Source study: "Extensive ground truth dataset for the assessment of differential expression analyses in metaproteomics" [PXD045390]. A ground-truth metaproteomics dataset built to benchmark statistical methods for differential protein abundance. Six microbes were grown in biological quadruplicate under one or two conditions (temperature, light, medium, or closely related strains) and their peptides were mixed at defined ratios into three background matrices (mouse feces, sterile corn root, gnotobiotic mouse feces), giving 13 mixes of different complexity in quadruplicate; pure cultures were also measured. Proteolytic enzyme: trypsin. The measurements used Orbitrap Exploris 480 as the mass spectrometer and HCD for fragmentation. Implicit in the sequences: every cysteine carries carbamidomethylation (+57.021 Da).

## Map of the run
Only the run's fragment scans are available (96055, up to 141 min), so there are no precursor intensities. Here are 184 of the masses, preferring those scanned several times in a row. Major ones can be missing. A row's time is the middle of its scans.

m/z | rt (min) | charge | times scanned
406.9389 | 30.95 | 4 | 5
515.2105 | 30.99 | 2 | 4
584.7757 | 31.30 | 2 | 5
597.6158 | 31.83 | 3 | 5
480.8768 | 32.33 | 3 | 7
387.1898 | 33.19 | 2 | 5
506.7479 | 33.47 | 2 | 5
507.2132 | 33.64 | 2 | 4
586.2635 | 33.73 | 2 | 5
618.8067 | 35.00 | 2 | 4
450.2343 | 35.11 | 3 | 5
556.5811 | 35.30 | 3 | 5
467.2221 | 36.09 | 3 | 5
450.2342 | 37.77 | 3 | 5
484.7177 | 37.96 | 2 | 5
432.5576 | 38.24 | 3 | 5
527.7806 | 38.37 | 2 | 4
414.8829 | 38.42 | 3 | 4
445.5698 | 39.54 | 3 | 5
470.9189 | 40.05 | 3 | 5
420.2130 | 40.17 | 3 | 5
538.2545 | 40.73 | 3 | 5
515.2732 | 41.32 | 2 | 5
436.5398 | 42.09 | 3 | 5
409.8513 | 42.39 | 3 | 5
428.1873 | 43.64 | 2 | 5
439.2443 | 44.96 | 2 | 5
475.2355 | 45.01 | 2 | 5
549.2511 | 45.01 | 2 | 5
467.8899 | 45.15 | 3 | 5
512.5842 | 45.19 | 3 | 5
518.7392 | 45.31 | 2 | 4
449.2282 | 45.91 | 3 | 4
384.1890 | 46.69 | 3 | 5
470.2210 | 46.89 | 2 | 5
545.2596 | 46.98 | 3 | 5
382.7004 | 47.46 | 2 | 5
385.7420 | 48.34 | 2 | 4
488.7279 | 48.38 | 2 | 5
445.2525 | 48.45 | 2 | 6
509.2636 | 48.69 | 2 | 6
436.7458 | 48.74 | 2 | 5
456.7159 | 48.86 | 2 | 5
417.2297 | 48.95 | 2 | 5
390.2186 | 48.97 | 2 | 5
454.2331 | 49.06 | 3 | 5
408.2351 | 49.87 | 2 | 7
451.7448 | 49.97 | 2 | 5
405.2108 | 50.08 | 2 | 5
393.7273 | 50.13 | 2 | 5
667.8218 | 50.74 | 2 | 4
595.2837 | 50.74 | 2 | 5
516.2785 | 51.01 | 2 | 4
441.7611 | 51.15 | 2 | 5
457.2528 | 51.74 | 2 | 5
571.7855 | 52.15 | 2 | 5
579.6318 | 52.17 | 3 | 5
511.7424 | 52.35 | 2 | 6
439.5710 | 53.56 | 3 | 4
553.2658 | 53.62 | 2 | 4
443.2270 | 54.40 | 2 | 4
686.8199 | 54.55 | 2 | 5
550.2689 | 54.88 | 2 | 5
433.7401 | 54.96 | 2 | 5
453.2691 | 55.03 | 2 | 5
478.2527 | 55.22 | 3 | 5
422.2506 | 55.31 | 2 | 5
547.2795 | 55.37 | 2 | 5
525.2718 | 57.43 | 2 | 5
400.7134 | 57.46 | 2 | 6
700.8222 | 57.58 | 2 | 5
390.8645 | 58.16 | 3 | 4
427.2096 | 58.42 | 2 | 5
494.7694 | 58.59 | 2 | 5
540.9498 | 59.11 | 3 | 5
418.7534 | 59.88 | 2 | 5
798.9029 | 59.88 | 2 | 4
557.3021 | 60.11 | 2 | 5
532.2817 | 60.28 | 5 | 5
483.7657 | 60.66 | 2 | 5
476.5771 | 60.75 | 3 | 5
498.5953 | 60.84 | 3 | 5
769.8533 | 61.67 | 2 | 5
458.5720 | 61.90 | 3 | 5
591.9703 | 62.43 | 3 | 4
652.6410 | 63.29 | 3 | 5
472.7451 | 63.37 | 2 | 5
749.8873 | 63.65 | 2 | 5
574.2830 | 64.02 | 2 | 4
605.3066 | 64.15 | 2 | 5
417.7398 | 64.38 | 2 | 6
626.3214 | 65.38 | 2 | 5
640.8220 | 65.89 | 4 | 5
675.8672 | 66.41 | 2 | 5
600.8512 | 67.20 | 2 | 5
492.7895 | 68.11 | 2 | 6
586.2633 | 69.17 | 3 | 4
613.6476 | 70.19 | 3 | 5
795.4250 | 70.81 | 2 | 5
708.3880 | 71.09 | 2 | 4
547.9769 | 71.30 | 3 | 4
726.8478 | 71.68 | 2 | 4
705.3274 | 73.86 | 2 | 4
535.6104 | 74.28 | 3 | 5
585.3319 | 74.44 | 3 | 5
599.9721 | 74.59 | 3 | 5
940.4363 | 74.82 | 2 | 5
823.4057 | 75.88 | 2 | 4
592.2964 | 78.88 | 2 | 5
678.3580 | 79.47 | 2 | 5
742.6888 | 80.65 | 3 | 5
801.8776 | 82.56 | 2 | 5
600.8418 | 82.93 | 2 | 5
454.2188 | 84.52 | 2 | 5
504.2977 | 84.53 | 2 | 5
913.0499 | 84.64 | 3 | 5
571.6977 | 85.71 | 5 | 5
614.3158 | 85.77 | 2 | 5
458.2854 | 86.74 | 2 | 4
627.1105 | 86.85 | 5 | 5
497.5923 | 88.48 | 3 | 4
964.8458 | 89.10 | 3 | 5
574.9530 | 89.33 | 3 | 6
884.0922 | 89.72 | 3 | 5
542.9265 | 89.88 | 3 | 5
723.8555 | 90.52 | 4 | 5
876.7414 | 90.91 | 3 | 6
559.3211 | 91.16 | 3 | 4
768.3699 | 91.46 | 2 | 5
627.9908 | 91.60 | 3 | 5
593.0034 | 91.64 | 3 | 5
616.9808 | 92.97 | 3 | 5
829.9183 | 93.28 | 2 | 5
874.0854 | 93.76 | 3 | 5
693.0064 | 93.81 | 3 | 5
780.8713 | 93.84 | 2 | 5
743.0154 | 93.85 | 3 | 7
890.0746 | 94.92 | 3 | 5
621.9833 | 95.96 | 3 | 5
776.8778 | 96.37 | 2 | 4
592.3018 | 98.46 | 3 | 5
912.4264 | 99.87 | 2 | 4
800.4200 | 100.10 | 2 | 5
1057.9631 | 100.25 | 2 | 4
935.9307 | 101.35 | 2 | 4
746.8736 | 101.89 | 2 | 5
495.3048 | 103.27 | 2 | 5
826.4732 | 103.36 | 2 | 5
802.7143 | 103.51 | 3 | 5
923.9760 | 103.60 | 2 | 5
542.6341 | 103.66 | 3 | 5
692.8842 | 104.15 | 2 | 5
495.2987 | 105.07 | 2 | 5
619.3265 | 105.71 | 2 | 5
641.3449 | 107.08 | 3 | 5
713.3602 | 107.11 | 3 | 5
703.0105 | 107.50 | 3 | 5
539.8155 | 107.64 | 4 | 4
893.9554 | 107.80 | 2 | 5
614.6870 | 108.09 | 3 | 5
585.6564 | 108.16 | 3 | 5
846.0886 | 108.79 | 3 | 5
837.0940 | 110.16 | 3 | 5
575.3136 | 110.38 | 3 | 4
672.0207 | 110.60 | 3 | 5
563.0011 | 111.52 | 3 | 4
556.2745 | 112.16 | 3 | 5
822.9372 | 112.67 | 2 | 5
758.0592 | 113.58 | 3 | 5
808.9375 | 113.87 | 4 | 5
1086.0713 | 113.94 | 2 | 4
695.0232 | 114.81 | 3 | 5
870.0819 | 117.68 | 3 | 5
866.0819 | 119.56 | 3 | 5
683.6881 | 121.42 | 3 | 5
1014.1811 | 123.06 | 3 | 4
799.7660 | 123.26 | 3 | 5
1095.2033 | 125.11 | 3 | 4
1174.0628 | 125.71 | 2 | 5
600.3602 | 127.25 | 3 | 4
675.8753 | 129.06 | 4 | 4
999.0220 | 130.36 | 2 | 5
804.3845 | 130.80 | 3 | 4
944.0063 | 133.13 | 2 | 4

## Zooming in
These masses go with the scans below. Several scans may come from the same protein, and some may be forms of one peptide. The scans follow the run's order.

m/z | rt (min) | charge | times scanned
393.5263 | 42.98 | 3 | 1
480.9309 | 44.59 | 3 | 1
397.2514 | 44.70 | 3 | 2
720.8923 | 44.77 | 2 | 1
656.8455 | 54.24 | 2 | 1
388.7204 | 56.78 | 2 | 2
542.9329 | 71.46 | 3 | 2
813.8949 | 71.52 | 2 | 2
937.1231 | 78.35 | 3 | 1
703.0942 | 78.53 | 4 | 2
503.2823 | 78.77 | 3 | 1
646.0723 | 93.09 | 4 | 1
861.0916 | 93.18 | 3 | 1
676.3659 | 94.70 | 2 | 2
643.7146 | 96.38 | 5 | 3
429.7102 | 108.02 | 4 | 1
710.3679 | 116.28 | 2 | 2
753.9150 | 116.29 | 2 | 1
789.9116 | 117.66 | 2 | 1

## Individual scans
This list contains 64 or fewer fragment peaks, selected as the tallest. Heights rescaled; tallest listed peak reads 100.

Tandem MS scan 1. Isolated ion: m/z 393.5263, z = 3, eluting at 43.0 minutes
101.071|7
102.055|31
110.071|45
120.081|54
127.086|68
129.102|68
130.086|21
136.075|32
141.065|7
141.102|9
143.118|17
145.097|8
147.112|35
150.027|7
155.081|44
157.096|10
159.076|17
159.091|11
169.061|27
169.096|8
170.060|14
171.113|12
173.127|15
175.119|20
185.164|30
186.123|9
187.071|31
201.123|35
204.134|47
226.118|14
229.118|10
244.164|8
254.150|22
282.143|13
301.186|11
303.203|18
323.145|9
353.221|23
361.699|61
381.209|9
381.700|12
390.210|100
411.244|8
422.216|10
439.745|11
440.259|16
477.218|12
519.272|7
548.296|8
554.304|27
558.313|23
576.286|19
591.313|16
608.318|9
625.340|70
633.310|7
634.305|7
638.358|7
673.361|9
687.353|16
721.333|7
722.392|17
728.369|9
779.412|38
Annotated peaks: 175.119 -> y1 | 591.313 -> y5 | 728.369 -> y6 | 229.118 -> b2 | 186.123 -> y3-H2O++ | 201.123 -> a2 | 110.071 -> imm. H | 136.075 -> imm. Y
Peptide call: IDGYHSDITR via the M+2 peak 20%; or IDGYHSDLTR via the M+2 peak 20%
From: Dipeptidase (pRL100271, Q1M7N2, Rhizobium johnstonii), if the peptide is right

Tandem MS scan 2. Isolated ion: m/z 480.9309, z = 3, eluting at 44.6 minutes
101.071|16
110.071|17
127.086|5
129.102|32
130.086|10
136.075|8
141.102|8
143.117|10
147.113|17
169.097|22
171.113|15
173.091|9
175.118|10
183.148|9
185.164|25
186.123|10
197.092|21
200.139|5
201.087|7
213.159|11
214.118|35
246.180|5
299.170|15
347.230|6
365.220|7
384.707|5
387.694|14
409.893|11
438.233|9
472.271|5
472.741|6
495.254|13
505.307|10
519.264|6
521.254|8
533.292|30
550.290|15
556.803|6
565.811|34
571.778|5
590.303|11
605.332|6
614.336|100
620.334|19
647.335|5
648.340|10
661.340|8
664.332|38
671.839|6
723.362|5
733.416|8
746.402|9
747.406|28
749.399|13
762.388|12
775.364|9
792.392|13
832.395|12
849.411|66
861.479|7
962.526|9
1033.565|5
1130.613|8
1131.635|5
Annotated peaks: 147.113 -> y1 | 505.307 -> y4 | 620.334 -> y5 | 733.416 -> y6 | 861.479 -> y8 | 962.526 -> y9 | 1033.565 -> y10 | 1130.613 -> y11 | 565.811 -> y11++ | 614.336 -> y12++ | 409.893 -> y12+++ | 214.118 -> b2 | 129.102 -> y1-H2O | 130.086 -> y1-NH3 | 556.803 -> y11-H2O++ | 605.332 -> y12-H2O++ | 197.092 -> b2-NH3 | 186.123 -> a2 | 495.254 -> internal PPATGA
Peptide call: VNPPATGAIDTTRK 99%
From: Signal peptide protein (CUJ84_Chr004362, A0A2K9Z8X2, Rhizobium leguminosarum)
Further peaks fit a co-eluting peptide: LGQMGETVK, charge 2, m/z 481.75; its peaks: 171.113 -> b2 | 246.180 -> y2 | 299.170 -> b3 | 347.230 -> y3 | 533.292 -> y5 | 664.332 -> y6 | 792.392 -> y7 | 849.411 -> y8

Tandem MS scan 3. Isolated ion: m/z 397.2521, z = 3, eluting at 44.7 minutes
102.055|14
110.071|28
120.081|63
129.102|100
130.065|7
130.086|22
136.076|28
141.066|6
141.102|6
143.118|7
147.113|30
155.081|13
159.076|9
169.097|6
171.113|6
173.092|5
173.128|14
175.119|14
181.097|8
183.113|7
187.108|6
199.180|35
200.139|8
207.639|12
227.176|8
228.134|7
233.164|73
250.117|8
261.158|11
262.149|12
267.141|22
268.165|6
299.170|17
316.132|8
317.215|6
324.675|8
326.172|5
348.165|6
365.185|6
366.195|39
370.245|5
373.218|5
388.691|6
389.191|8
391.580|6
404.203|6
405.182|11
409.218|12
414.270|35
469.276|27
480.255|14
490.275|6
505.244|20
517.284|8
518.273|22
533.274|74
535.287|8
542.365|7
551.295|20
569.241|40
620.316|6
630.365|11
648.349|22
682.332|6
Annotated peaks: 147.113 -> y1 | 317.215 -> y3 | 414.270 -> y4 | 207.639 -> y4++ | 542.365 -> y5 | 228.134 -> b2 | 129.102 -> y1-H2O | 130.086 -> y1-NH3 | 348.165 -> b3-NH3 | 404.203 -> b4-H2O | 517.284 -> b5-H2O | 518.273 -> b5-NH3 | 630.365 -> b6-H2O | 200.139 -> a2 | 268.165 -> internal PGI | 110.071 -> imm. H
Peptide call: QVHGLLKPGIK 99%
From: Dipeptidase (pRL100271, Q1M7N2, Rhizobium johnstonii)
Further peaks fit a co-eluting peptide: M[+15.9949]PAAFSR, charge 2, m/z 398.19; its peaks: 175.119 -> y1 | 262.149 -> y2 | 316.132 -> b3 | 409.218 -> y3 | 480.255 -> y4 | 551.295 -> y5 | 648.349 -> y6

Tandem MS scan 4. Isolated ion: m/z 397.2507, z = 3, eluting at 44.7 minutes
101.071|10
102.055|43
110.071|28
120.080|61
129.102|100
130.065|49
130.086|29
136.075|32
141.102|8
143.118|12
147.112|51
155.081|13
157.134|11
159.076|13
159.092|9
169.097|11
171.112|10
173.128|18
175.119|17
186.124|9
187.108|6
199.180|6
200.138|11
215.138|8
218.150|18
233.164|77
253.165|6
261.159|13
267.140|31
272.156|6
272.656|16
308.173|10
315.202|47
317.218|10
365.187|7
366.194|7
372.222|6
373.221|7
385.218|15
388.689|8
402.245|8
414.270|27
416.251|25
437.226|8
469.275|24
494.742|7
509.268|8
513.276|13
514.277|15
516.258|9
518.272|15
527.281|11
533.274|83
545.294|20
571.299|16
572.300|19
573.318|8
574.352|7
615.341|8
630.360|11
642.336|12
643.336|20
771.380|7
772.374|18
The same precursor as scan 3 and at about the same time. Shared peaks include scan 3's y1, y3 and y4.
Annotated peaks: 147.112 -> y1 | 317.218 -> y3 | 414.270 -> y4 | 365.187 -> b3 | 129.102 -> y1-H2O | 130.086 -> y1-NH3 | 518.272 -> b5-NH3 | 630.360 -> b6-H2O | 101.071 -> a1 | 200.138 -> a2 | 110.071 -> imm. H
Peptide call: QVHGLLKPGIK 65%
From: Dipeptidase (pRL100271, Q1M7N2, Rhizobium johnstonii), if the peptide is right
Further peaks fit a co-eluting peptide: IRDWAETPAK, charge 3, m/z 396.21; its peaks: 218.150 -> y2 | 315.202 -> y3 | 385.218 -> b3 | 416.251 -> y4 | 545.294 -> y5 | 571.299 -> b4 | 642.336 -> b5 | 771.380 -> b6

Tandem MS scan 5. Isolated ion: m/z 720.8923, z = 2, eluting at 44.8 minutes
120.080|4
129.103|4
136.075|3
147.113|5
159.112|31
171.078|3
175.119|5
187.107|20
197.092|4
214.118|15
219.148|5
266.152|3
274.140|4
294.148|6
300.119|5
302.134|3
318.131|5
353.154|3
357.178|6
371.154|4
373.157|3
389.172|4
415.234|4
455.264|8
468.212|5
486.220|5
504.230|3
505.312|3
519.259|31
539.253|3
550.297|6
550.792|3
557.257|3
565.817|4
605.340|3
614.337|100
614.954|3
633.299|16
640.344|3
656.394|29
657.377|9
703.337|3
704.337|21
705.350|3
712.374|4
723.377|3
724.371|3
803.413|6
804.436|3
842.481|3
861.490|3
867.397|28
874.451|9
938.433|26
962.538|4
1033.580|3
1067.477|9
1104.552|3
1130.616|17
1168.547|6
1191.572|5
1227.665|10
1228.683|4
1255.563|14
The same neutral mass as scan 2, in a different charge state and at about the same time. Shared peaks include scan 2's y1, y4, y8, y9, y10, y11, y11++ and y12++.
Annotated peaks: 147.113 -> y1 | 505.312 -> y4 | 861.490 -> y8 | 962.538 -> y9 | 1033.580 -> y10 | 1130.616 -> y11 | 565.817 -> y11++ | 1227.665 -> y12 | 614.337 -> y12++ | 214.118 -> b2 | 129.103 -> y1-H2O | 605.340 -> y12-H2O++ | 197.092 -> b2-NH3 | 294.148 -> b3-NH3 | 804.436 -> b9-NH3 | 712.374 -> parent-NH3++ | 266.152 -> internal PPA | 300.119 -> internal DTT-H2O | 318.131 -> internal DTT | 357.178 -> internal GAID
Peptide call: VNPPATGAIDTTRK 99%
From: Signal peptide protein (CUJ84_Chr004362, A0A2K9Z8X2, Rhizobium leguminosarum)
Further peaks fit a co-eluting peptide: SVSTEAYANPQM[+15.9949]K, charge 2, m/z 721.33; its peaks: 187.107 -> b2 | 274.140 -> b3 | 504.230 -> b5 | 519.259 -> y4 | 633.299 -> y5 | 704.337 -> y6 | 1255.563 -> y11

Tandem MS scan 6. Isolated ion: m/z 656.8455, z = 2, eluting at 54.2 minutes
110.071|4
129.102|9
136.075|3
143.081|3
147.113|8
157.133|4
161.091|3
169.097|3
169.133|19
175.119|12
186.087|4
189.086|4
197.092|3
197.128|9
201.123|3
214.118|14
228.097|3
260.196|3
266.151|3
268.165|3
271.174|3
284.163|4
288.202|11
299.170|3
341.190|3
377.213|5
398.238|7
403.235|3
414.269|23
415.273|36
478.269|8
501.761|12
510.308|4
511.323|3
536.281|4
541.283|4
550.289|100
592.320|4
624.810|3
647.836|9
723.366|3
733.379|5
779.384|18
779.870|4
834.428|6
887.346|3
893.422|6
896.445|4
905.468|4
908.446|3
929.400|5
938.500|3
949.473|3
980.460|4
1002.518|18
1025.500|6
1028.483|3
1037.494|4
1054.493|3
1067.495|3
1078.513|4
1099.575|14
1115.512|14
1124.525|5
Against scan 5, the neutral mass is about 128.09 Da lighter. Shared peaks include scan 5's b2. Moved by the same mass: scan 5's y4 to 377.213 (y3 here), y8 to 733.379 (y7 here), y9 to 834.428 (y8 here), y10 to 905.468 (y9 here), y11 to 1002.518 (y10 here).
Annotated peaks: 175.119 -> y1 | 377.213 -> y3 | 733.379 -> y7 | 834.428 -> y8 | 905.468 -> y9 | 1002.518 -> y10 | 501.761 -> y10++ | 1099.575 -> y11 | 550.289 -> y11++ | 214.118 -> b2 | 541.283 -> y11-H2O++ | 197.092 -> b2-NH3 | 647.836 -> parent-H2O++ | 169.097 -> internal PA | 266.151 -> internal PPA
Peptide call: VNPPATGAIDTTR 99%
From: Signal peptide protein (CUJ84_Chr004362, A0A2K9Z8X2, Rhizobium leguminosarum)
Further peaks fit a co-eluting peptide: STGSSNPYNMVR, charge 2, m/z 656.80; its peaks: 189.086 -> b2 | 779.384 -> y6 | 893.422 -> y7 | 980.460 -> y8 | 1067.495 -> y9

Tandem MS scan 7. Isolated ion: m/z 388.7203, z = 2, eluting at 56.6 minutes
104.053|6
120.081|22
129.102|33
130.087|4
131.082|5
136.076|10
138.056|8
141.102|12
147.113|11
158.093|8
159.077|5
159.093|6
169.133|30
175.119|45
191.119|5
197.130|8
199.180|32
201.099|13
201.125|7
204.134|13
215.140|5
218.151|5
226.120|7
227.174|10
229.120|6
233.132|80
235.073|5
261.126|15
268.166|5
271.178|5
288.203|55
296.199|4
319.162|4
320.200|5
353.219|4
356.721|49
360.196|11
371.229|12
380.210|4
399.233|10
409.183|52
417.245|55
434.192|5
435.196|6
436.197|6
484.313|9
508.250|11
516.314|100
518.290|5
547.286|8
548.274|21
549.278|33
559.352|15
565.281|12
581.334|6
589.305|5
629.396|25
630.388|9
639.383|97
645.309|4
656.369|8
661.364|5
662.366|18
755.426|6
Annotated peaks: 147.113 -> y1 | 417.245 -> y4 | 516.314 -> y5 | 629.396 -> y6 | 261.126 -> b2 | 360.196 -> b3 | 129.102 -> y1-H2O | 130.087 -> y1-NH3 | 399.233 -> y4-H2O | 197.130 -> b2-CH4SO | 296.199 -> b3-CH4SO | 353.219 -> b4-CH4SO | 233.132 -> a2 | 356.721 -> parent-CH4SO++ | 380.210 -> parent-NH3++ | 104.053 -> imm. M
Peptide call: M[+15.9949]LVGNVK 45%; or M[+15.9949]LVAQAK 15%
From: DUF5712 family protein (KQP74_00570, A0AB38UEF8, Bacteroides thetaiotaomicron), if the peptide is right

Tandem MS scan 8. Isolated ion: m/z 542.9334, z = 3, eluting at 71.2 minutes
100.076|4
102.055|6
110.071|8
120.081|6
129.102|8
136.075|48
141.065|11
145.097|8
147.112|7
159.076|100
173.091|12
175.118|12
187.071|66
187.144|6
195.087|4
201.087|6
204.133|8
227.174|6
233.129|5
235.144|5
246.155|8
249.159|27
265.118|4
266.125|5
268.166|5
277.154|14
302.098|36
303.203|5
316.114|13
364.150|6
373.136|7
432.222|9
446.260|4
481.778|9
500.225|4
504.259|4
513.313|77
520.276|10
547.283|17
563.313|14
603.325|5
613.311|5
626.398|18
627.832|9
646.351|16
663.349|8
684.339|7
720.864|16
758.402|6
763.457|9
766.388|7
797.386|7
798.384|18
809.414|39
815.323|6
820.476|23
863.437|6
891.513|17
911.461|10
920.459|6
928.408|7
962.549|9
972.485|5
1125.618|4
Annotated peaks: 175.118 -> y1 | 513.313 -> y5 | 626.398 -> y6 | 763.457 -> y7 | 820.476 -> y8 | 891.513 -> y9 | 446.260 -> y9++ | 962.549 -> y10 | 481.778 -> y10++ | 1125.618 -> y11 | 563.313 -> y11++ | 627.832 -> y12++ | 663.349 -> y13++ | 720.864 -> y14++ | 187.071 -> b2 | 302.098 -> b3 | 373.136 -> b4 | 159.076 -> a2 | 173.091 -> internal AE-CO | 195.087 -> internal GH | 201.087 -> internal AE | 266.125 -> internal AGH | 268.166 -> internal IPG | 316.114 -> internal DAE | 364.150 -> internal AEY | 102.055 -> imm. E | 110.071 -> imm. H | 136.075 -> imm. Y
Peptide call: DADAEYAAGHIPGAIR 99%
From: 3-mercaptopyruvate sulfurtransferase (sseA, Q1MHU0, Rhizobium johnstonii)

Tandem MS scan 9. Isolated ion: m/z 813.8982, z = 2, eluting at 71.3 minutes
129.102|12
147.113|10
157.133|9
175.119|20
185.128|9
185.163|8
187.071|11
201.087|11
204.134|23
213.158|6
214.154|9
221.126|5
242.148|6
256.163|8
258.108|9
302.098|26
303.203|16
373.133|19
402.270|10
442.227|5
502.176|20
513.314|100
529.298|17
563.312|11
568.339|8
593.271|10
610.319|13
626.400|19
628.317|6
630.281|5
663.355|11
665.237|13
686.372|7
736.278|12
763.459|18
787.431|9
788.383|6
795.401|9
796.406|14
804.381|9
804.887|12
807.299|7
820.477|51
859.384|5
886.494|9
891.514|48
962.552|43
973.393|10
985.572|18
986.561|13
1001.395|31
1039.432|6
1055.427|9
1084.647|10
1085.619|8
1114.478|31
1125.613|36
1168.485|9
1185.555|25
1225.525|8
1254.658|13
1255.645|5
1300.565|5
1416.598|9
The same neutral mass as scan 8, at another charge and at about the same time. The peaks in common include scan 8's y6, y7, y8, y9, y10, y11, y11++ and y13++.
Annotated peaks: 175.119 -> y1 | 513.314 -> y5 | 626.400 -> y6 | 763.459 -> y7 | 820.477 -> y8 | 891.514 -> y9 | 962.552 -> y10 | 1125.613 -> y11 | 563.312 -> y11++ | 1254.658 -> y12 | 663.355 -> y13++ | 187.071 -> b2 | 302.098 -> b3 | 373.133 -> b4 | 502.176 -> b5 | 665.237 -> b6 | 736.278 -> b7 | 1001.395 -> b10 | 1114.478 -> b11 | 973.393 -> a10 | 804.887 -> parent-H2O++ | 157.133 -> internal AI-CO | 185.128 -> internal AI | 201.087 -> internal AE | 242.148 -> internal GAI | 258.108 -> internal ADA
Peptide call: DADAEYAAGHIPGAIR 99%
From: 3-mercaptopyruvate sulfurtransferase (sseA, Q1MHU0, Rhizobium johnstonii)

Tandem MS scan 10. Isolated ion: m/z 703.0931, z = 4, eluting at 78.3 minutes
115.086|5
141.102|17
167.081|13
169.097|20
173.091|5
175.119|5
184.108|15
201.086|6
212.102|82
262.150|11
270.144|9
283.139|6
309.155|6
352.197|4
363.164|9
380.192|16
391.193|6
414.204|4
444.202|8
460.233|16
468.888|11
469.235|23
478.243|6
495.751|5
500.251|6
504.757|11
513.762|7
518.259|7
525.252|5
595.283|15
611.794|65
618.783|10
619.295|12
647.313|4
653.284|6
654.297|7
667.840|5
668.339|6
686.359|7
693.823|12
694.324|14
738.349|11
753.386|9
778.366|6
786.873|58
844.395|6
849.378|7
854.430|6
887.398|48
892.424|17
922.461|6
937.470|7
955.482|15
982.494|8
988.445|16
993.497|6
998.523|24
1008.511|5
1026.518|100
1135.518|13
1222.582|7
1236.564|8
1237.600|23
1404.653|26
Annotated peaks: 175.119 -> y1 | 262.150 -> y2 | 391.193 -> y3 | 653.284 -> y5 | 887.398 -> y7 | 444.202 -> y7++ | 988.445 -> y8 | 1135.518 -> y9 | 1236.564 -> y10 | 618.783 -> y10++ | 654.297 -> y11++ | 1404.653 -> y12 | 468.888 -> y12+++ | 738.349 -> y13++ | 786.873 -> y14++ | 892.424 -> y16++ | 595.283 -> y16+++ | 201.086 -> b2 | 414.204 -> b4 | 753.386 -> b7 | 854.430 -> b8 | 955.482 -> b9 | 478.243 -> b9++ | 1026.518 -> b10 | 513.762 -> b10++ | 667.840 -> b13++ | 693.823 -> y12-H2O++ | 778.366 -> y14-NH3++ | 937.470 -> b9-H2O | 469.235 -> b9-H2O++ | 1008.511 -> b10-H2O | 504.757 -> b10-H2O++ | 173.091 -> a2 | 998.523 -> a10 | 141.102 -> internal AP-CO | 169.097 -> internal AP | 184.108 -> internal PN-CO | 212.102 -> internal PN | 270.144 -> internal TAP | 283.139 -> internal APN | 309.155 -> internal PNP | 380.192 -> internal APNP | 518.259 -> internal PATFT | 668.339 -> b13++ isotope | 694.324 -> y12-H2O++ isotope
Peptide call: AEGRPLETTAPNPAPATFTPHFDESR 99%
From: 3-mercaptopyruvate sulfurtransferase (sseA, Q1MHU0, Rhizobium johnstonii)

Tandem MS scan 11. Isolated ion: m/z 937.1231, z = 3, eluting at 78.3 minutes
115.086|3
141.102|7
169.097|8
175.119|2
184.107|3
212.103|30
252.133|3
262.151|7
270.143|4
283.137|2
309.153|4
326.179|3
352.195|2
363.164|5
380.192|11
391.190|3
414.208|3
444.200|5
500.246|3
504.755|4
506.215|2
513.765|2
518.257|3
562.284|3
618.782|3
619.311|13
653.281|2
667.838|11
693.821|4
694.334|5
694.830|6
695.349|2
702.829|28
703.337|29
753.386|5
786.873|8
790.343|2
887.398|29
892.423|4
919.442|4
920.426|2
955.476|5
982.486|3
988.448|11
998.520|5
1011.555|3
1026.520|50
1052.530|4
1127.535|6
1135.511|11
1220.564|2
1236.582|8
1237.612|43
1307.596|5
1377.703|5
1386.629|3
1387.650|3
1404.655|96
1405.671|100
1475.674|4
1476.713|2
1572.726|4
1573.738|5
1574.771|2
Same neutral mass as scan 10, at another charge and at about the same time. Shared peaks include that scan's y7, y7++, y8, y9, y10++, y12, y14++ and y16++.
Annotated peaks: 175.119 -> y1 | 262.151 -> y2 | 391.190 -> y3 | 506.215 -> y4 | 653.281 -> y5 | 790.343 -> y6 | 887.398 -> y7 | 444.200 -> y7++ | 988.448 -> y8 | 1135.511 -> y9 | 618.782 -> y10++ | 1307.596 -> y11 | 1404.655 -> y12 | 702.829 -> y12++ | 1475.674 -> y13 | 1572.726 -> y14 | 786.873 -> y14++ | 892.423 -> y16++ | 414.208 -> b4 | 753.386 -> b7 | 955.476 -> b9 | 1026.520 -> b10 | 513.765 -> b10++ | 562.284 -> b11++ | 1237.612 -> b12 | 619.311 -> b12++ | 667.838 -> b13++ | 1386.629 -> y12-H2O | 693.821 -> y12-H2O++ | 504.755 -> b10-H2O++ | 694.830 -> b14-NH3++ | 998.520 -> a10 | 141.102 -> internal AP-CO | 169.097 -> internal AP | 184.107 -> internal PN-CO | 212.103 -> internal PN | 252.133 -> internal TAP-H2O | 270.143 -> internal TAP | 283.137 -> internal APN | 309.153 -> internal PNP | 380.192 -> internal APNP | 518.257 -> internal PATFT | 703.337 -> y12++ isotope | 1405.671 -> y12 isotope | 1573.738 -> y14 isotope
Peptide call: AEGRPLETTAPNPAPATFTPHFDESR 99%
From: 3-mercaptopyruvate sulfurtransferase (sseA, Q1MHU0, Rhizobium johnstonii)

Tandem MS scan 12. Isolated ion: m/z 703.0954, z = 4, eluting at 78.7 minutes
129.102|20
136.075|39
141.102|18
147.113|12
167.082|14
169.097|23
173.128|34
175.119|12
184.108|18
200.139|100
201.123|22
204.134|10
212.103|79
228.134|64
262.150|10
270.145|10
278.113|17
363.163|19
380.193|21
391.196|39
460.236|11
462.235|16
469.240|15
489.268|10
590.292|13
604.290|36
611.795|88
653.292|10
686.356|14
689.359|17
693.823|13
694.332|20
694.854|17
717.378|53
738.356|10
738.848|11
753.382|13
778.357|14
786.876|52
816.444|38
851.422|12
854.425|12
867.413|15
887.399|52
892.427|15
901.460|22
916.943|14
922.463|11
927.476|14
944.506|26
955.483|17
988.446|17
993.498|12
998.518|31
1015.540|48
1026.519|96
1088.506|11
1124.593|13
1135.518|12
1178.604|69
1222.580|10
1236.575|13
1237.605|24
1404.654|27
Same neutral mass as scan 11, in a different charge state and at about the same time. Shared peaks include scan 11's y3, y5, y7, y8, y9, y12, y14++ and y16++.
Annotated peaks: 175.119 -> y1 | 262.150 -> y2 | 391.196 -> y3 | 653.292 -> y5 | 887.399 -> y7 | 988.446 -> y8 | 1135.518 -> y9 | 1236.575 -> y10 | 1404.654 -> y12 | 738.356 -> y13++ | 786.876 -> y14++ | 892.427 -> y16++ | 851.422 -> y23+++ | 753.382 -> b7 | 854.425 -> b8 | 955.483 -> b9 | 1026.519 -> b10 | 1237.605 -> b12 | 693.823 -> y12-H2O++ | 778.357 -> y14-NH3++ | 469.240 -> b9-H2O++ | 694.854 -> b14-NH3++ | 270.145 -> internal TAP | 380.193 -> internal APNP
Peptide call: AEGRPLETTAPNPAPATFTPHFDESR 99%
From: 3-mercaptopyruvate sulfurtransferase (sseA, Q1MHU0, Rhizobium johnstonii)

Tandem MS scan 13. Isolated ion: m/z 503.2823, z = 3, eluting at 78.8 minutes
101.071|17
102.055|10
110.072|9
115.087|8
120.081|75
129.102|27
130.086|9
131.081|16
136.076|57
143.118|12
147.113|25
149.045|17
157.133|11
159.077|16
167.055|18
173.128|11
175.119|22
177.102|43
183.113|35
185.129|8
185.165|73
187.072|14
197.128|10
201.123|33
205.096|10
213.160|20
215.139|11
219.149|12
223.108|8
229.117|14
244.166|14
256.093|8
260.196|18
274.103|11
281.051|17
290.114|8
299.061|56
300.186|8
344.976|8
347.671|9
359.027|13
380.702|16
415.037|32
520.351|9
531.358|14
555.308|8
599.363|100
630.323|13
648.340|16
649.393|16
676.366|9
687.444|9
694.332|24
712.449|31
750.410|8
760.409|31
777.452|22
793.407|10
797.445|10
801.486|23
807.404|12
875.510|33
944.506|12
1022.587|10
Annotated peaks: 175.119 -> y1 | 599.363 -> y5 | 300.186 -> y5++ | 712.449 -> y6 | 875.510 -> y7 | 1022.587 -> y8 | 555.308 -> y9++ | 648.340 -> y11++ | 213.160 -> b2 | 185.165 -> a2 | 256.093 -> internal DAS-H2O | 274.103 -> internal DAS | 101.071 -> imm. Q | 120.081 -> imm. F | 136.076 -> imm. Y
Peptide call: VLDASFYLPAQKR 99%
From: 3-mercaptopyruvate sulfurtransferase (sseA, Q1MHU0, Rhizobium johnstonii)

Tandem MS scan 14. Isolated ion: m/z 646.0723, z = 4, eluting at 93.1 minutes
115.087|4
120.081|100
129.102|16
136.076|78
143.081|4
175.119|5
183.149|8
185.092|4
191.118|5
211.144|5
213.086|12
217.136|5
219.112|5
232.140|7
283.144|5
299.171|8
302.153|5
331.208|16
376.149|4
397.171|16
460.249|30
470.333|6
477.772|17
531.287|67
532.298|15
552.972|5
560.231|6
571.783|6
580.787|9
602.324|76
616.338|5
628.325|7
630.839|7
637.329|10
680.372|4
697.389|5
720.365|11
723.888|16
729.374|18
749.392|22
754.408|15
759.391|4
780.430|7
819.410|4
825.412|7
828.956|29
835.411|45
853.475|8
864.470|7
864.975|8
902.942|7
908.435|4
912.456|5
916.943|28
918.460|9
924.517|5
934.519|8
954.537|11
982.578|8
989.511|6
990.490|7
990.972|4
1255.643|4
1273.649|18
Annotated peaks: 175.119 -> y1 | 232.140 -> y2 | 331.208 -> y3 | 460.249 -> y4 | 531.287 -> y5 | 602.324 -> y6 | 749.392 -> y7 | 912.456 -> y8 | 219.112 -> b4++ | 825.412 -> b8 | 580.787 -> b11++ | 1273.649 -> b12 | 637.329 -> b12++ | 729.374 -> b14++ | 835.411 -> b16++ | 916.943 -> b17++ | 571.783 -> b11-H2O++ | 1255.643 -> b12-H2O | 628.325 -> b12-H2O++ | 720.365 -> b14-H2O++ | 115.087 -> internal AA-CO | 143.081 -> internal AA | 183.149 -> internal LP-CO | 185.092 -> internal PS | 211.144 -> internal LP | 213.086 -> internal PD | 376.149 -> internal PDY | 397.171 -> internal PSPD | 560.231 -> internal PSPDY | 120.081 -> imm. F | 136.076 -> imm. Y
Peptide call: IADHSTSLPHTIPSPDYFAAEVGR 99%
From: 3-mercaptopyruvate sulfurtransferase (sseA, Q1MHU0, Rhizobium johnstonii)
Further peaks fit a co-eluting peptide: IGQIVDAGVAPLSVGGDHSISHPILK, charge 4, m/z 645.86; its peaks: 299.171 -> b3 | 470.333 -> y4 | 697.389 -> b7 | 754.408 -> b8 | 853.475 -> b9 | 924.517 -> b10

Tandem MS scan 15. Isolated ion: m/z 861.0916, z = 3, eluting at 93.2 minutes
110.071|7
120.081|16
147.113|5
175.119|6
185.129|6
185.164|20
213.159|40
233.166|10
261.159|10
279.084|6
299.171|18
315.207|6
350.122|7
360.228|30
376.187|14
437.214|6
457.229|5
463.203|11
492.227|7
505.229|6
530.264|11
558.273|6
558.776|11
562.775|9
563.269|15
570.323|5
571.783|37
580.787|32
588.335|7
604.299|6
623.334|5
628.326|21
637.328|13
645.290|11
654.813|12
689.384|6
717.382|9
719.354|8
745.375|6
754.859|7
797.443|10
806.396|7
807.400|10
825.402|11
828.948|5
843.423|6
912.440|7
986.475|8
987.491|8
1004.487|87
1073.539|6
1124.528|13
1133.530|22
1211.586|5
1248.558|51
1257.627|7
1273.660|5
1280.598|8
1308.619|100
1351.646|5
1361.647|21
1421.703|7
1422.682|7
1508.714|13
Same neutral mass as scan 14, in a different charge state and at about the same time. Recurring here: scan 14's b8, b11++, b12, b12++ and y1.
Annotated peaks: 175.119 -> y1 | 1124.528 -> y10 | 562.775 -> y10++ | 1211.586 -> y11 | 1308.619 -> y12 | 654.813 -> y12++ | 1421.703 -> y13 | 185.129 -> b2 | 437.214 -> b4 | 825.402 -> b8 | 530.264 -> b10++ | 580.787 -> b11++ | 1273.660 -> b12 | 637.328 -> b12++ | 807.400 -> b8-H2O | 571.783 -> b11-H2O++ | 628.326 -> b12-H2O++ | 110.071 -> imm. H | 120.081 -> imm. F
Peptide call: IADHSTSLPHTIPSPDYFAAEVGR 90%
From: 3-mercaptopyruvate sulfurtransferase (sseA, Q1MHU0, Rhizobium johnstonii)

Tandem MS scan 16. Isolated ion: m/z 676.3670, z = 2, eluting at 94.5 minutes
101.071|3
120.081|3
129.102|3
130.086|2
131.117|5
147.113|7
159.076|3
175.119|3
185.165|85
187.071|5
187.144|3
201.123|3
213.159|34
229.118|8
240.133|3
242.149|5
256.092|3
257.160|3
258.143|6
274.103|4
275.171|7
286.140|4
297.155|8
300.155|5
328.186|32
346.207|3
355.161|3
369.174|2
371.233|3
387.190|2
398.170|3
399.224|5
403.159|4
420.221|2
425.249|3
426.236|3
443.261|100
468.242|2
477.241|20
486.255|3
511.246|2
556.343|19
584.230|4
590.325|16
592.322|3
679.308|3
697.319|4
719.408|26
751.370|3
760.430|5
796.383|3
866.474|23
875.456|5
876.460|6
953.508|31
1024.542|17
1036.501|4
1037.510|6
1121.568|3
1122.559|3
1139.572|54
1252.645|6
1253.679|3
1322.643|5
Against scan 13, the neutral mass is about 156.11 Da lighter. Shared peaks include that scan's b2. Moved by the same mass: scan 13's y5 to 443.261 (y4 here), y6 to 556.343 (y5 here), y7 to 719.408 (y6 here), y8 to 866.474 (y7 here).
Annotated peaks: 147.113 -> y1 | 275.171 -> y2 | 346.207 -> y3 | 443.261 -> y4 | 556.343 -> y5 | 719.408 -> y6 | 866.474 -> y7 | 953.508 -> y8 | 1024.542 -> y9 | 1139.572 -> y10 | 1252.645 -> y11 | 213.159 -> b2 | 328.186 -> b3 | 399.224 -> b4 | 486.255 -> b5 | 796.383 -> b7 | 129.102 -> y1-H2O | 130.086 -> y1-NH3 | 257.160 -> y2-H2O | 258.143 -> y2-NH3 | 425.249 -> y4-H2O | 426.236 -> y4-NH3 | 1121.568 -> y10-H2O | 468.242 -> b5-H2O | 185.165 -> a2 | 159.076 -> internal AS | 187.071 -> internal DA | 201.123 -> internal LD-CO | 229.118 -> internal LD | 256.092 -> internal DAS-H2O | 274.103 -> internal DAS | 297.155 -> internal PAQ | 300.155 -> internal LDA | 398.170 -> internal SFY | 101.071 -> imm. Q | 120.081 -> imm. F
Peptide call: VLDASFYLPAQK 99%
From: 3-mercaptopyruvate sulfurtransferase (sseA, Q1MHU0, Rhizobium johnstonii)
Further peaks fit a co-eluting peptide: LQSLGHDVGEIDGILGSGTR, charge 3, m/z 675.35; its peaks: 175.119 -> y1 | 242.149 -> b2 | 420.221 -> y4 | 477.241 -> y5 | 590.325 -> y6 | 751.370 -> b7 | 760.430 -> y8 | 875.456 -> y9 | 1036.501 -> b10

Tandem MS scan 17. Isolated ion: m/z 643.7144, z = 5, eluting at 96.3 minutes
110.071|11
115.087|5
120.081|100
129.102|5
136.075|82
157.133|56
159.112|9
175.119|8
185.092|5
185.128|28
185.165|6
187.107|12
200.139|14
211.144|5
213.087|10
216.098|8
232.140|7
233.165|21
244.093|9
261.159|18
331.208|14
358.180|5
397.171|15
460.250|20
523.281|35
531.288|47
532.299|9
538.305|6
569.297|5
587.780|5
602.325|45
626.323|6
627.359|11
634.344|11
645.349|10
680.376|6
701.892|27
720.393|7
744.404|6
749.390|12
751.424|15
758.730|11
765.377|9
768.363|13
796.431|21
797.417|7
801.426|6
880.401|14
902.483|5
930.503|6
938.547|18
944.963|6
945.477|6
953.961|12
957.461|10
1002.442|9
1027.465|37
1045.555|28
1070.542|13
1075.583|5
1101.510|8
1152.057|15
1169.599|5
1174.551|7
Relative to scan 14, the neutral mass is about 633.28 Da heavier. Shared peaks include scan 14's y1, y2, y3, y4, y5, y6 and y7. Moved by the same mass, divided by the ion's charge: scan 14's b12++ to 953.961 (b17++ here), b16++ to 1152.057 (b21++ here).
Annotated peaks: 175.119 -> y1 | 232.140 -> y2 | 331.208 -> y3 | 460.250 -> y4 | 531.288 -> y5 | 602.325 -> y6 | 749.390 -> y7 | 1027.465 -> y9 | 953.961 -> b17++ | 1152.057 -> b21++ | 768.363 -> b21+++ | 944.963 -> b17-H2O++ | 157.133 -> internal IA-CO | 185.092 -> internal PS | 185.128 -> internal IA | 211.144 -> internal LP | 213.087 -> internal PD | 216.098 -> internal DQ-CO | 244.093 -> internal DQ | 397.171 -> internal PSPD | 110.071 -> imm. H | 120.081 -> imm. F | 136.075 -> imm. Y
Peptide call: FDQDKIADHSTSLPHTIPSPDYFAAEVGR 90%
From: 3-mercaptopyruvate sulfurtransferase (sseA, Q1MHU0, Rhizobium johnstonii)

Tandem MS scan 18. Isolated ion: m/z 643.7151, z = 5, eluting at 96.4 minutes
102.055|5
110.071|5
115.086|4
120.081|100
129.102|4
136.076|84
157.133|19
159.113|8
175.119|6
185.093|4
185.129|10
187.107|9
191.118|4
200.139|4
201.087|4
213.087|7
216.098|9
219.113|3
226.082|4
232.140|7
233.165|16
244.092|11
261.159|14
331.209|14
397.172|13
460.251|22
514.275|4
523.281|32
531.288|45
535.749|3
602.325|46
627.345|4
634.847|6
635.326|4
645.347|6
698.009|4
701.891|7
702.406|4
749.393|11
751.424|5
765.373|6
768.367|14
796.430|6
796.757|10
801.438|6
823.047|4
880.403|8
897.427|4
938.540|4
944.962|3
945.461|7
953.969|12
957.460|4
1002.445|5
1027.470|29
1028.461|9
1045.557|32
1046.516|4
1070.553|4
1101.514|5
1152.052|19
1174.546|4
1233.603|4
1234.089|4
The same precursor as scan 17 and at about the same time. Recurring here: that scan's b21+++, y1, y2, y3, y4, y5, y6 and y7.
Annotated peaks: 175.119 -> y1 | 232.140 -> y2 | 331.209 -> y3 | 460.251 -> y4 | 531.288 -> y5 | 602.325 -> y6 | 749.393 -> y7 | 535.749 -> b9++ | 897.427 -> b16++ | 953.969 -> b17++ | 1152.052 -> b21++ | 768.367 -> b21+++ | 944.962 -> b17-H2O++ | 945.461 -> b17-NH3++ | 157.133 -> internal IA-CO | 185.093 -> internal PS | 185.129 -> internal IA | 191.118 -> internal FA-CO | 201.087 -> internal AE | 213.087 -> internal PD | 216.098 -> internal DQ-CO | 219.113 -> internal FA | 244.092 -> internal DQ | 397.172 -> internal PSPD | 102.055 -> imm. E | 110.071 -> imm. H | 120.081 -> imm. F | 136.076 -> imm. Y
Peptide call: FDQDKIADHSTSLPHTIPSPDYFAAEVGR 90%
From: 3-mercaptopyruvate sulfurtransferase (sseA, Q1MHU0, Rhizobium johnstonii)

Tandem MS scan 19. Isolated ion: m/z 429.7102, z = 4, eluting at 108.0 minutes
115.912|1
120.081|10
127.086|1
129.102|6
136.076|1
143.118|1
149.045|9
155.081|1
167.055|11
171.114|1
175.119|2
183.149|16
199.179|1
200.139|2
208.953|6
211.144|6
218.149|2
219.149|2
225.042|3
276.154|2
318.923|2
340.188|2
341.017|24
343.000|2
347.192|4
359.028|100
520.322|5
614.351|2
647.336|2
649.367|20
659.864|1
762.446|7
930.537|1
Annotated peaks: nothing assigned
Peptide call: unassigned

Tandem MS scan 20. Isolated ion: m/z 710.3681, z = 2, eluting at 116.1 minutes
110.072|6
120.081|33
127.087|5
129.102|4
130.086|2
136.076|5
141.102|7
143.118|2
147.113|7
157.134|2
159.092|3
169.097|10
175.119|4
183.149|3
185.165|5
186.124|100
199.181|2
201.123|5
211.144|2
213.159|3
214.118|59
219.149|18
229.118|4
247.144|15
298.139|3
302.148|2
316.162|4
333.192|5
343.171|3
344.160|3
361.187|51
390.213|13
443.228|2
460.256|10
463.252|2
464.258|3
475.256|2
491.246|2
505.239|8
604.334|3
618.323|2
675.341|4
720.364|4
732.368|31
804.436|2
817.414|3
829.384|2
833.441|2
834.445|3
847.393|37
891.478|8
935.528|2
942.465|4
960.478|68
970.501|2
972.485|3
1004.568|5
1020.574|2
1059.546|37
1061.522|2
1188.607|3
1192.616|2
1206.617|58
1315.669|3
Annotated peaks: 147.113 -> y1 | 333.192 -> y2 | 390.213 -> y3 | 505.239 -> y4 | 618.323 -> y5 | 675.341 -> y6 | 732.368 -> y7 | 847.393 -> y8 | 960.478 -> y9 | 1059.546 -> y10 | 1206.617 -> y11 | 214.118 -> b2 | 361.187 -> b3 | 460.256 -> b4 | 129.102 -> y1-H2O | 130.086 -> y1-NH3 | 316.162 -> y2-NH3 | 829.384 -> y8-H2O | 942.465 -> y9-H2O | 1188.607 -> y11-H2O | 344.160 -> b3-NH3 | 443.228 -> b4-NH3 | 186.124 -> a2 | 185.165 -> internal VL-CO | 201.123 -> internal LD-CO | 213.159 -> internal VL | 219.149 -> internal VF-CO | 229.118 -> internal LD | 247.144 -> internal VF | 475.256 -> internal FVLD | 120.081 -> imm. F | 159.092 -> imm. W
Peptide call: NVFVLDGGLDGWK 99%
From: 3-mercaptopyruvate sulfurtransferase (sseA, Q1MHU0, Rhizobium johnstonii)

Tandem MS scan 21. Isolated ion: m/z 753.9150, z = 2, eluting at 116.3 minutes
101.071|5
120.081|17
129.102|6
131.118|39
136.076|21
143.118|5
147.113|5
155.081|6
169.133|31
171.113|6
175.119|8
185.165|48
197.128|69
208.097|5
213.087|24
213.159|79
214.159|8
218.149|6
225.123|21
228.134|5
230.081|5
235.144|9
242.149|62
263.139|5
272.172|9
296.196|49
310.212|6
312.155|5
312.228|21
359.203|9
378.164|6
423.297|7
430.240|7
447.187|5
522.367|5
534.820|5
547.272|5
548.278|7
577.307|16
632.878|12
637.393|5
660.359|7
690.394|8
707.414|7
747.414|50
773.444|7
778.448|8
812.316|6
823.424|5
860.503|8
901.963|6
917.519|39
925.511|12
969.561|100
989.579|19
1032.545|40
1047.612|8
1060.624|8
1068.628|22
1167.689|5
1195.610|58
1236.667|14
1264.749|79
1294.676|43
Annotated peaks: 175.119 -> y1 | 272.172 -> y2 | 359.203 -> y3 | 430.240 -> y4 | 577.307 -> y5 | 690.394 -> y6 | 747.414 -> y7 | 860.503 -> y8 | 917.519 -> y9 | 1032.545 -> y10 | 1195.610 -> y11 | 1294.676 -> y12 | 213.159 -> b2 | 312.228 -> b3 | 185.165 -> a2 | 228.134 -> internal GIG | 378.164 -> internal VYD | 120.081 -> imm. F | 136.076 -> imm. Y
Peptide call: IVVYDGIGLFASPR 99%
From: 3-mercaptopyruvate sulfurtransferase (sseA, Q1MHU0, Rhizobium johnstonii)
Further peaks fit a co-eluting peptide: LQPVVPVLIVDDAK, charge 2, m/z 753.45; its peaks: 147.113 -> y1 | 218.149 -> y2 | 242.149 -> b2 | 547.272 -> y5 | 660.359 -> y6 | 773.444 -> y7 | 969.561 -> y9 | 1068.628 -> y10 | 1167.689 -> y11 | 1264.749 -> y12

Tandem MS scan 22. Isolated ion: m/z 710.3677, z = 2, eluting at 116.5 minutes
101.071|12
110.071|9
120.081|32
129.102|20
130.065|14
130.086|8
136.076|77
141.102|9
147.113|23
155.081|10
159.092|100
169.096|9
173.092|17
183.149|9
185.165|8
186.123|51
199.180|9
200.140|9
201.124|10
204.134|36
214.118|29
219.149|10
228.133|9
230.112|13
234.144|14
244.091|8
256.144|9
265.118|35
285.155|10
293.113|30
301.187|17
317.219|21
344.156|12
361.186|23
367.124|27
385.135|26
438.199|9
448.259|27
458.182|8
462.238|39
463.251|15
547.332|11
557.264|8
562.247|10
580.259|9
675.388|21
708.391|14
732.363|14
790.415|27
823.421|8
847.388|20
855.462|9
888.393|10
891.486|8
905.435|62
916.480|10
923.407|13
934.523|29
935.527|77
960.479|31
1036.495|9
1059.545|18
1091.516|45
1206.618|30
The same precursor as scan 20 and at about the same time. Recurring here: scan 20's b2, b3, y1, y7, y8, y9, y10 and y11.
Annotated peaks: 147.113 -> y1 | 732.363 -> y7 | 847.388 -> y8 | 960.479 -> y9 | 1059.545 -> y10 | 1206.618 -> y11 | 214.118 -> b2 | 361.186 -> b3 | 129.102 -> y1-H2O | 130.086 -> y1-NH3 | 344.156 -> b3-NH3 | 186.123 -> a2 | 228.133 -> internal GGL | 120.081 -> imm. F | 159.092 -> imm. W
Peptide call: NVFVLDGGLDGWK 99%
From: 3-mercaptopyruvate sulfurtransferase (sseA, Q1MHU0, Rhizobium johnstonii)
Further peaks fit a co-eluting peptide: YESTVTQNLWDDGAVMLGK, charge 3, m/z 709.67; its peaks: 204.134 -> y2 | 293.113 -> b2 | 317.219 -> y3 | 448.259 -> y4 | 580.259 -> b5 | 675.388 -> y7 | 790.415 -> y8 | 905.435 -> y9 | 923.407 -> b8 | 1036.495 -> b9 | 1091.516 -> y10

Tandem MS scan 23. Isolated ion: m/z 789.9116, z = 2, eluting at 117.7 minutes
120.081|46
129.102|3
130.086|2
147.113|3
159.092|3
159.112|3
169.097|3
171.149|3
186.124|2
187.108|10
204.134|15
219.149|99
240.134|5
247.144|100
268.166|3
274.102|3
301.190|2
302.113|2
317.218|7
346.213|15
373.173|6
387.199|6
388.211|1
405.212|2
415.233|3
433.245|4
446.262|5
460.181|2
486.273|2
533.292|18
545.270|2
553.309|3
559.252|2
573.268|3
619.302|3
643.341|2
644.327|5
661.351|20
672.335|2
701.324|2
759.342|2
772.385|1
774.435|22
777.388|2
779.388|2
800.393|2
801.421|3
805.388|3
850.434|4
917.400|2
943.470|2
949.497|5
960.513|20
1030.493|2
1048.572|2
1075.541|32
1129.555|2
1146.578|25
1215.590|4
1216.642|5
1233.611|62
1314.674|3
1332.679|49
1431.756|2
Annotated peaks: 147.113 -> y1 | 204.134 -> y2 | 317.218 -> y3 | 446.262 -> y4 | 533.292 -> y5 | 661.351 -> y6 | 774.435 -> y7 | 960.513 -> y8 | 1075.541 -> y9 | 1146.578 -> y10 | 1233.611 -> y11 | 1332.679 -> y12 | 1431.756 -> y13 | 247.144 -> b2 | 346.213 -> b3 | 433.245 -> b4 | 619.302 -> b6 | 805.388 -> b7 | 129.102 -> y1-H2O | 130.086 -> y1-NH3 | 186.124 -> y2-H2O | 187.108 -> y2-NH3 | 643.341 -> y6-H2O | 644.327 -> y6-NH3 | 1129.555 -> y10-NH3 | 1215.590 -> y11-H2O | 1314.674 -> y12-H2O | 415.233 -> b4-H2O | 486.273 -> b5-H2O | 219.149 -> a2 | 777.388 -> a7 | 274.102 -> internal SAD | 302.113 -> internal DW | 373.173 -> internal VSAD | 460.181 -> internal SADW | 120.081 -> imm. F | 159.092 -> imm. W
Peptide call: FVVSADWLQSELGK 99%
From: 3-mercaptopyruvate sulfurtransferase (sseA, Q1MHU0, Rhizobium johnstonii)

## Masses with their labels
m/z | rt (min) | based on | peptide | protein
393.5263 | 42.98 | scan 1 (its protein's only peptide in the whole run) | IDGYHSDITR via the M+2 peak (only a guess) | Dipeptidase (Q1M7N2), if the peptide is right (rests on one peptide)
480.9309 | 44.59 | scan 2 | VNPPATGAIDTTRK | Signal peptide protein (A0A2K9Z8X2)
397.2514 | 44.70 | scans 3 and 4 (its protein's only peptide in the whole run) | QVHGLLKPGIK | Dipeptidase (Q1M7N2) (rests on one peptide)
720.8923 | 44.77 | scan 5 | VNPPATGAIDTTRK | Signal peptide protein (A0A2K9Z8X2)
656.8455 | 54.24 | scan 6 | VNPPATGAIDTTR | Signal peptide protein (A0A2K9Z8X2)
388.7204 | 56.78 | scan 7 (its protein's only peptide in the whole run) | M[+15.9949]LVGNVK (only a guess) | DUF5712 family protein (A0AB38UEF8), if the peptide is right (rests on one peptide)
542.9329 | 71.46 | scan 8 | DADAEYAAGHIPGAIR | sseA
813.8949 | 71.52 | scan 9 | DADAEYAAGHIPGAIR | sseA
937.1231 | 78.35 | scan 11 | AEGRPLETTAPNPAPATFTPHFDESR | sseA
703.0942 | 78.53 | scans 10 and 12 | AEGRPLETTAPNPAPATFTPHFDESR | sseA
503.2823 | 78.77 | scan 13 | VLDASFYLPAQKR | sseA
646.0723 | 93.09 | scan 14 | IADHSTSLPHTIPSPDYFAAEVGR | sseA
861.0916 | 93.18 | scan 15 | IADHSTSLPHTIPSPDYFAAEVGR | sseA
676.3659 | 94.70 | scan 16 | VLDASFYLPAQK | sseA
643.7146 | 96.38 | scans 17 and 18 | FDQDKIADHSTSLPHTIPSPDYFAAEVGR | sseA
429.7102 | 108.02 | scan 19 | no label | -
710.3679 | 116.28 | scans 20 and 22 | NVFVLDGGLDGWK | sseA
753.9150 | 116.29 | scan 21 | IVVYDGIGLFASPR | sseA
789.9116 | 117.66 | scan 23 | FVVSADWLQSELGK | sseA

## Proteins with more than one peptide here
- Scans 2, 5 and 6: 2 peptides of Signal peptide protein (CUJ84_Chr004362, A0A2K9Z8X2, Rhizobium leguminosarum). These scans cover residues 45-58 of its 58 residues.
- Scans 8, 9, 10, 11, 12, 13, 14, 15, 16, 17, 18, 20, 21, 22 and 23: 9 peptides of 3-mercaptopyruvate sulfurtransferase (sseA, Q1MHU0, Rhizobium johnstonii). These scans cover residues 8-21, 26-83, 92-105 and 117-155 of its 289 residues.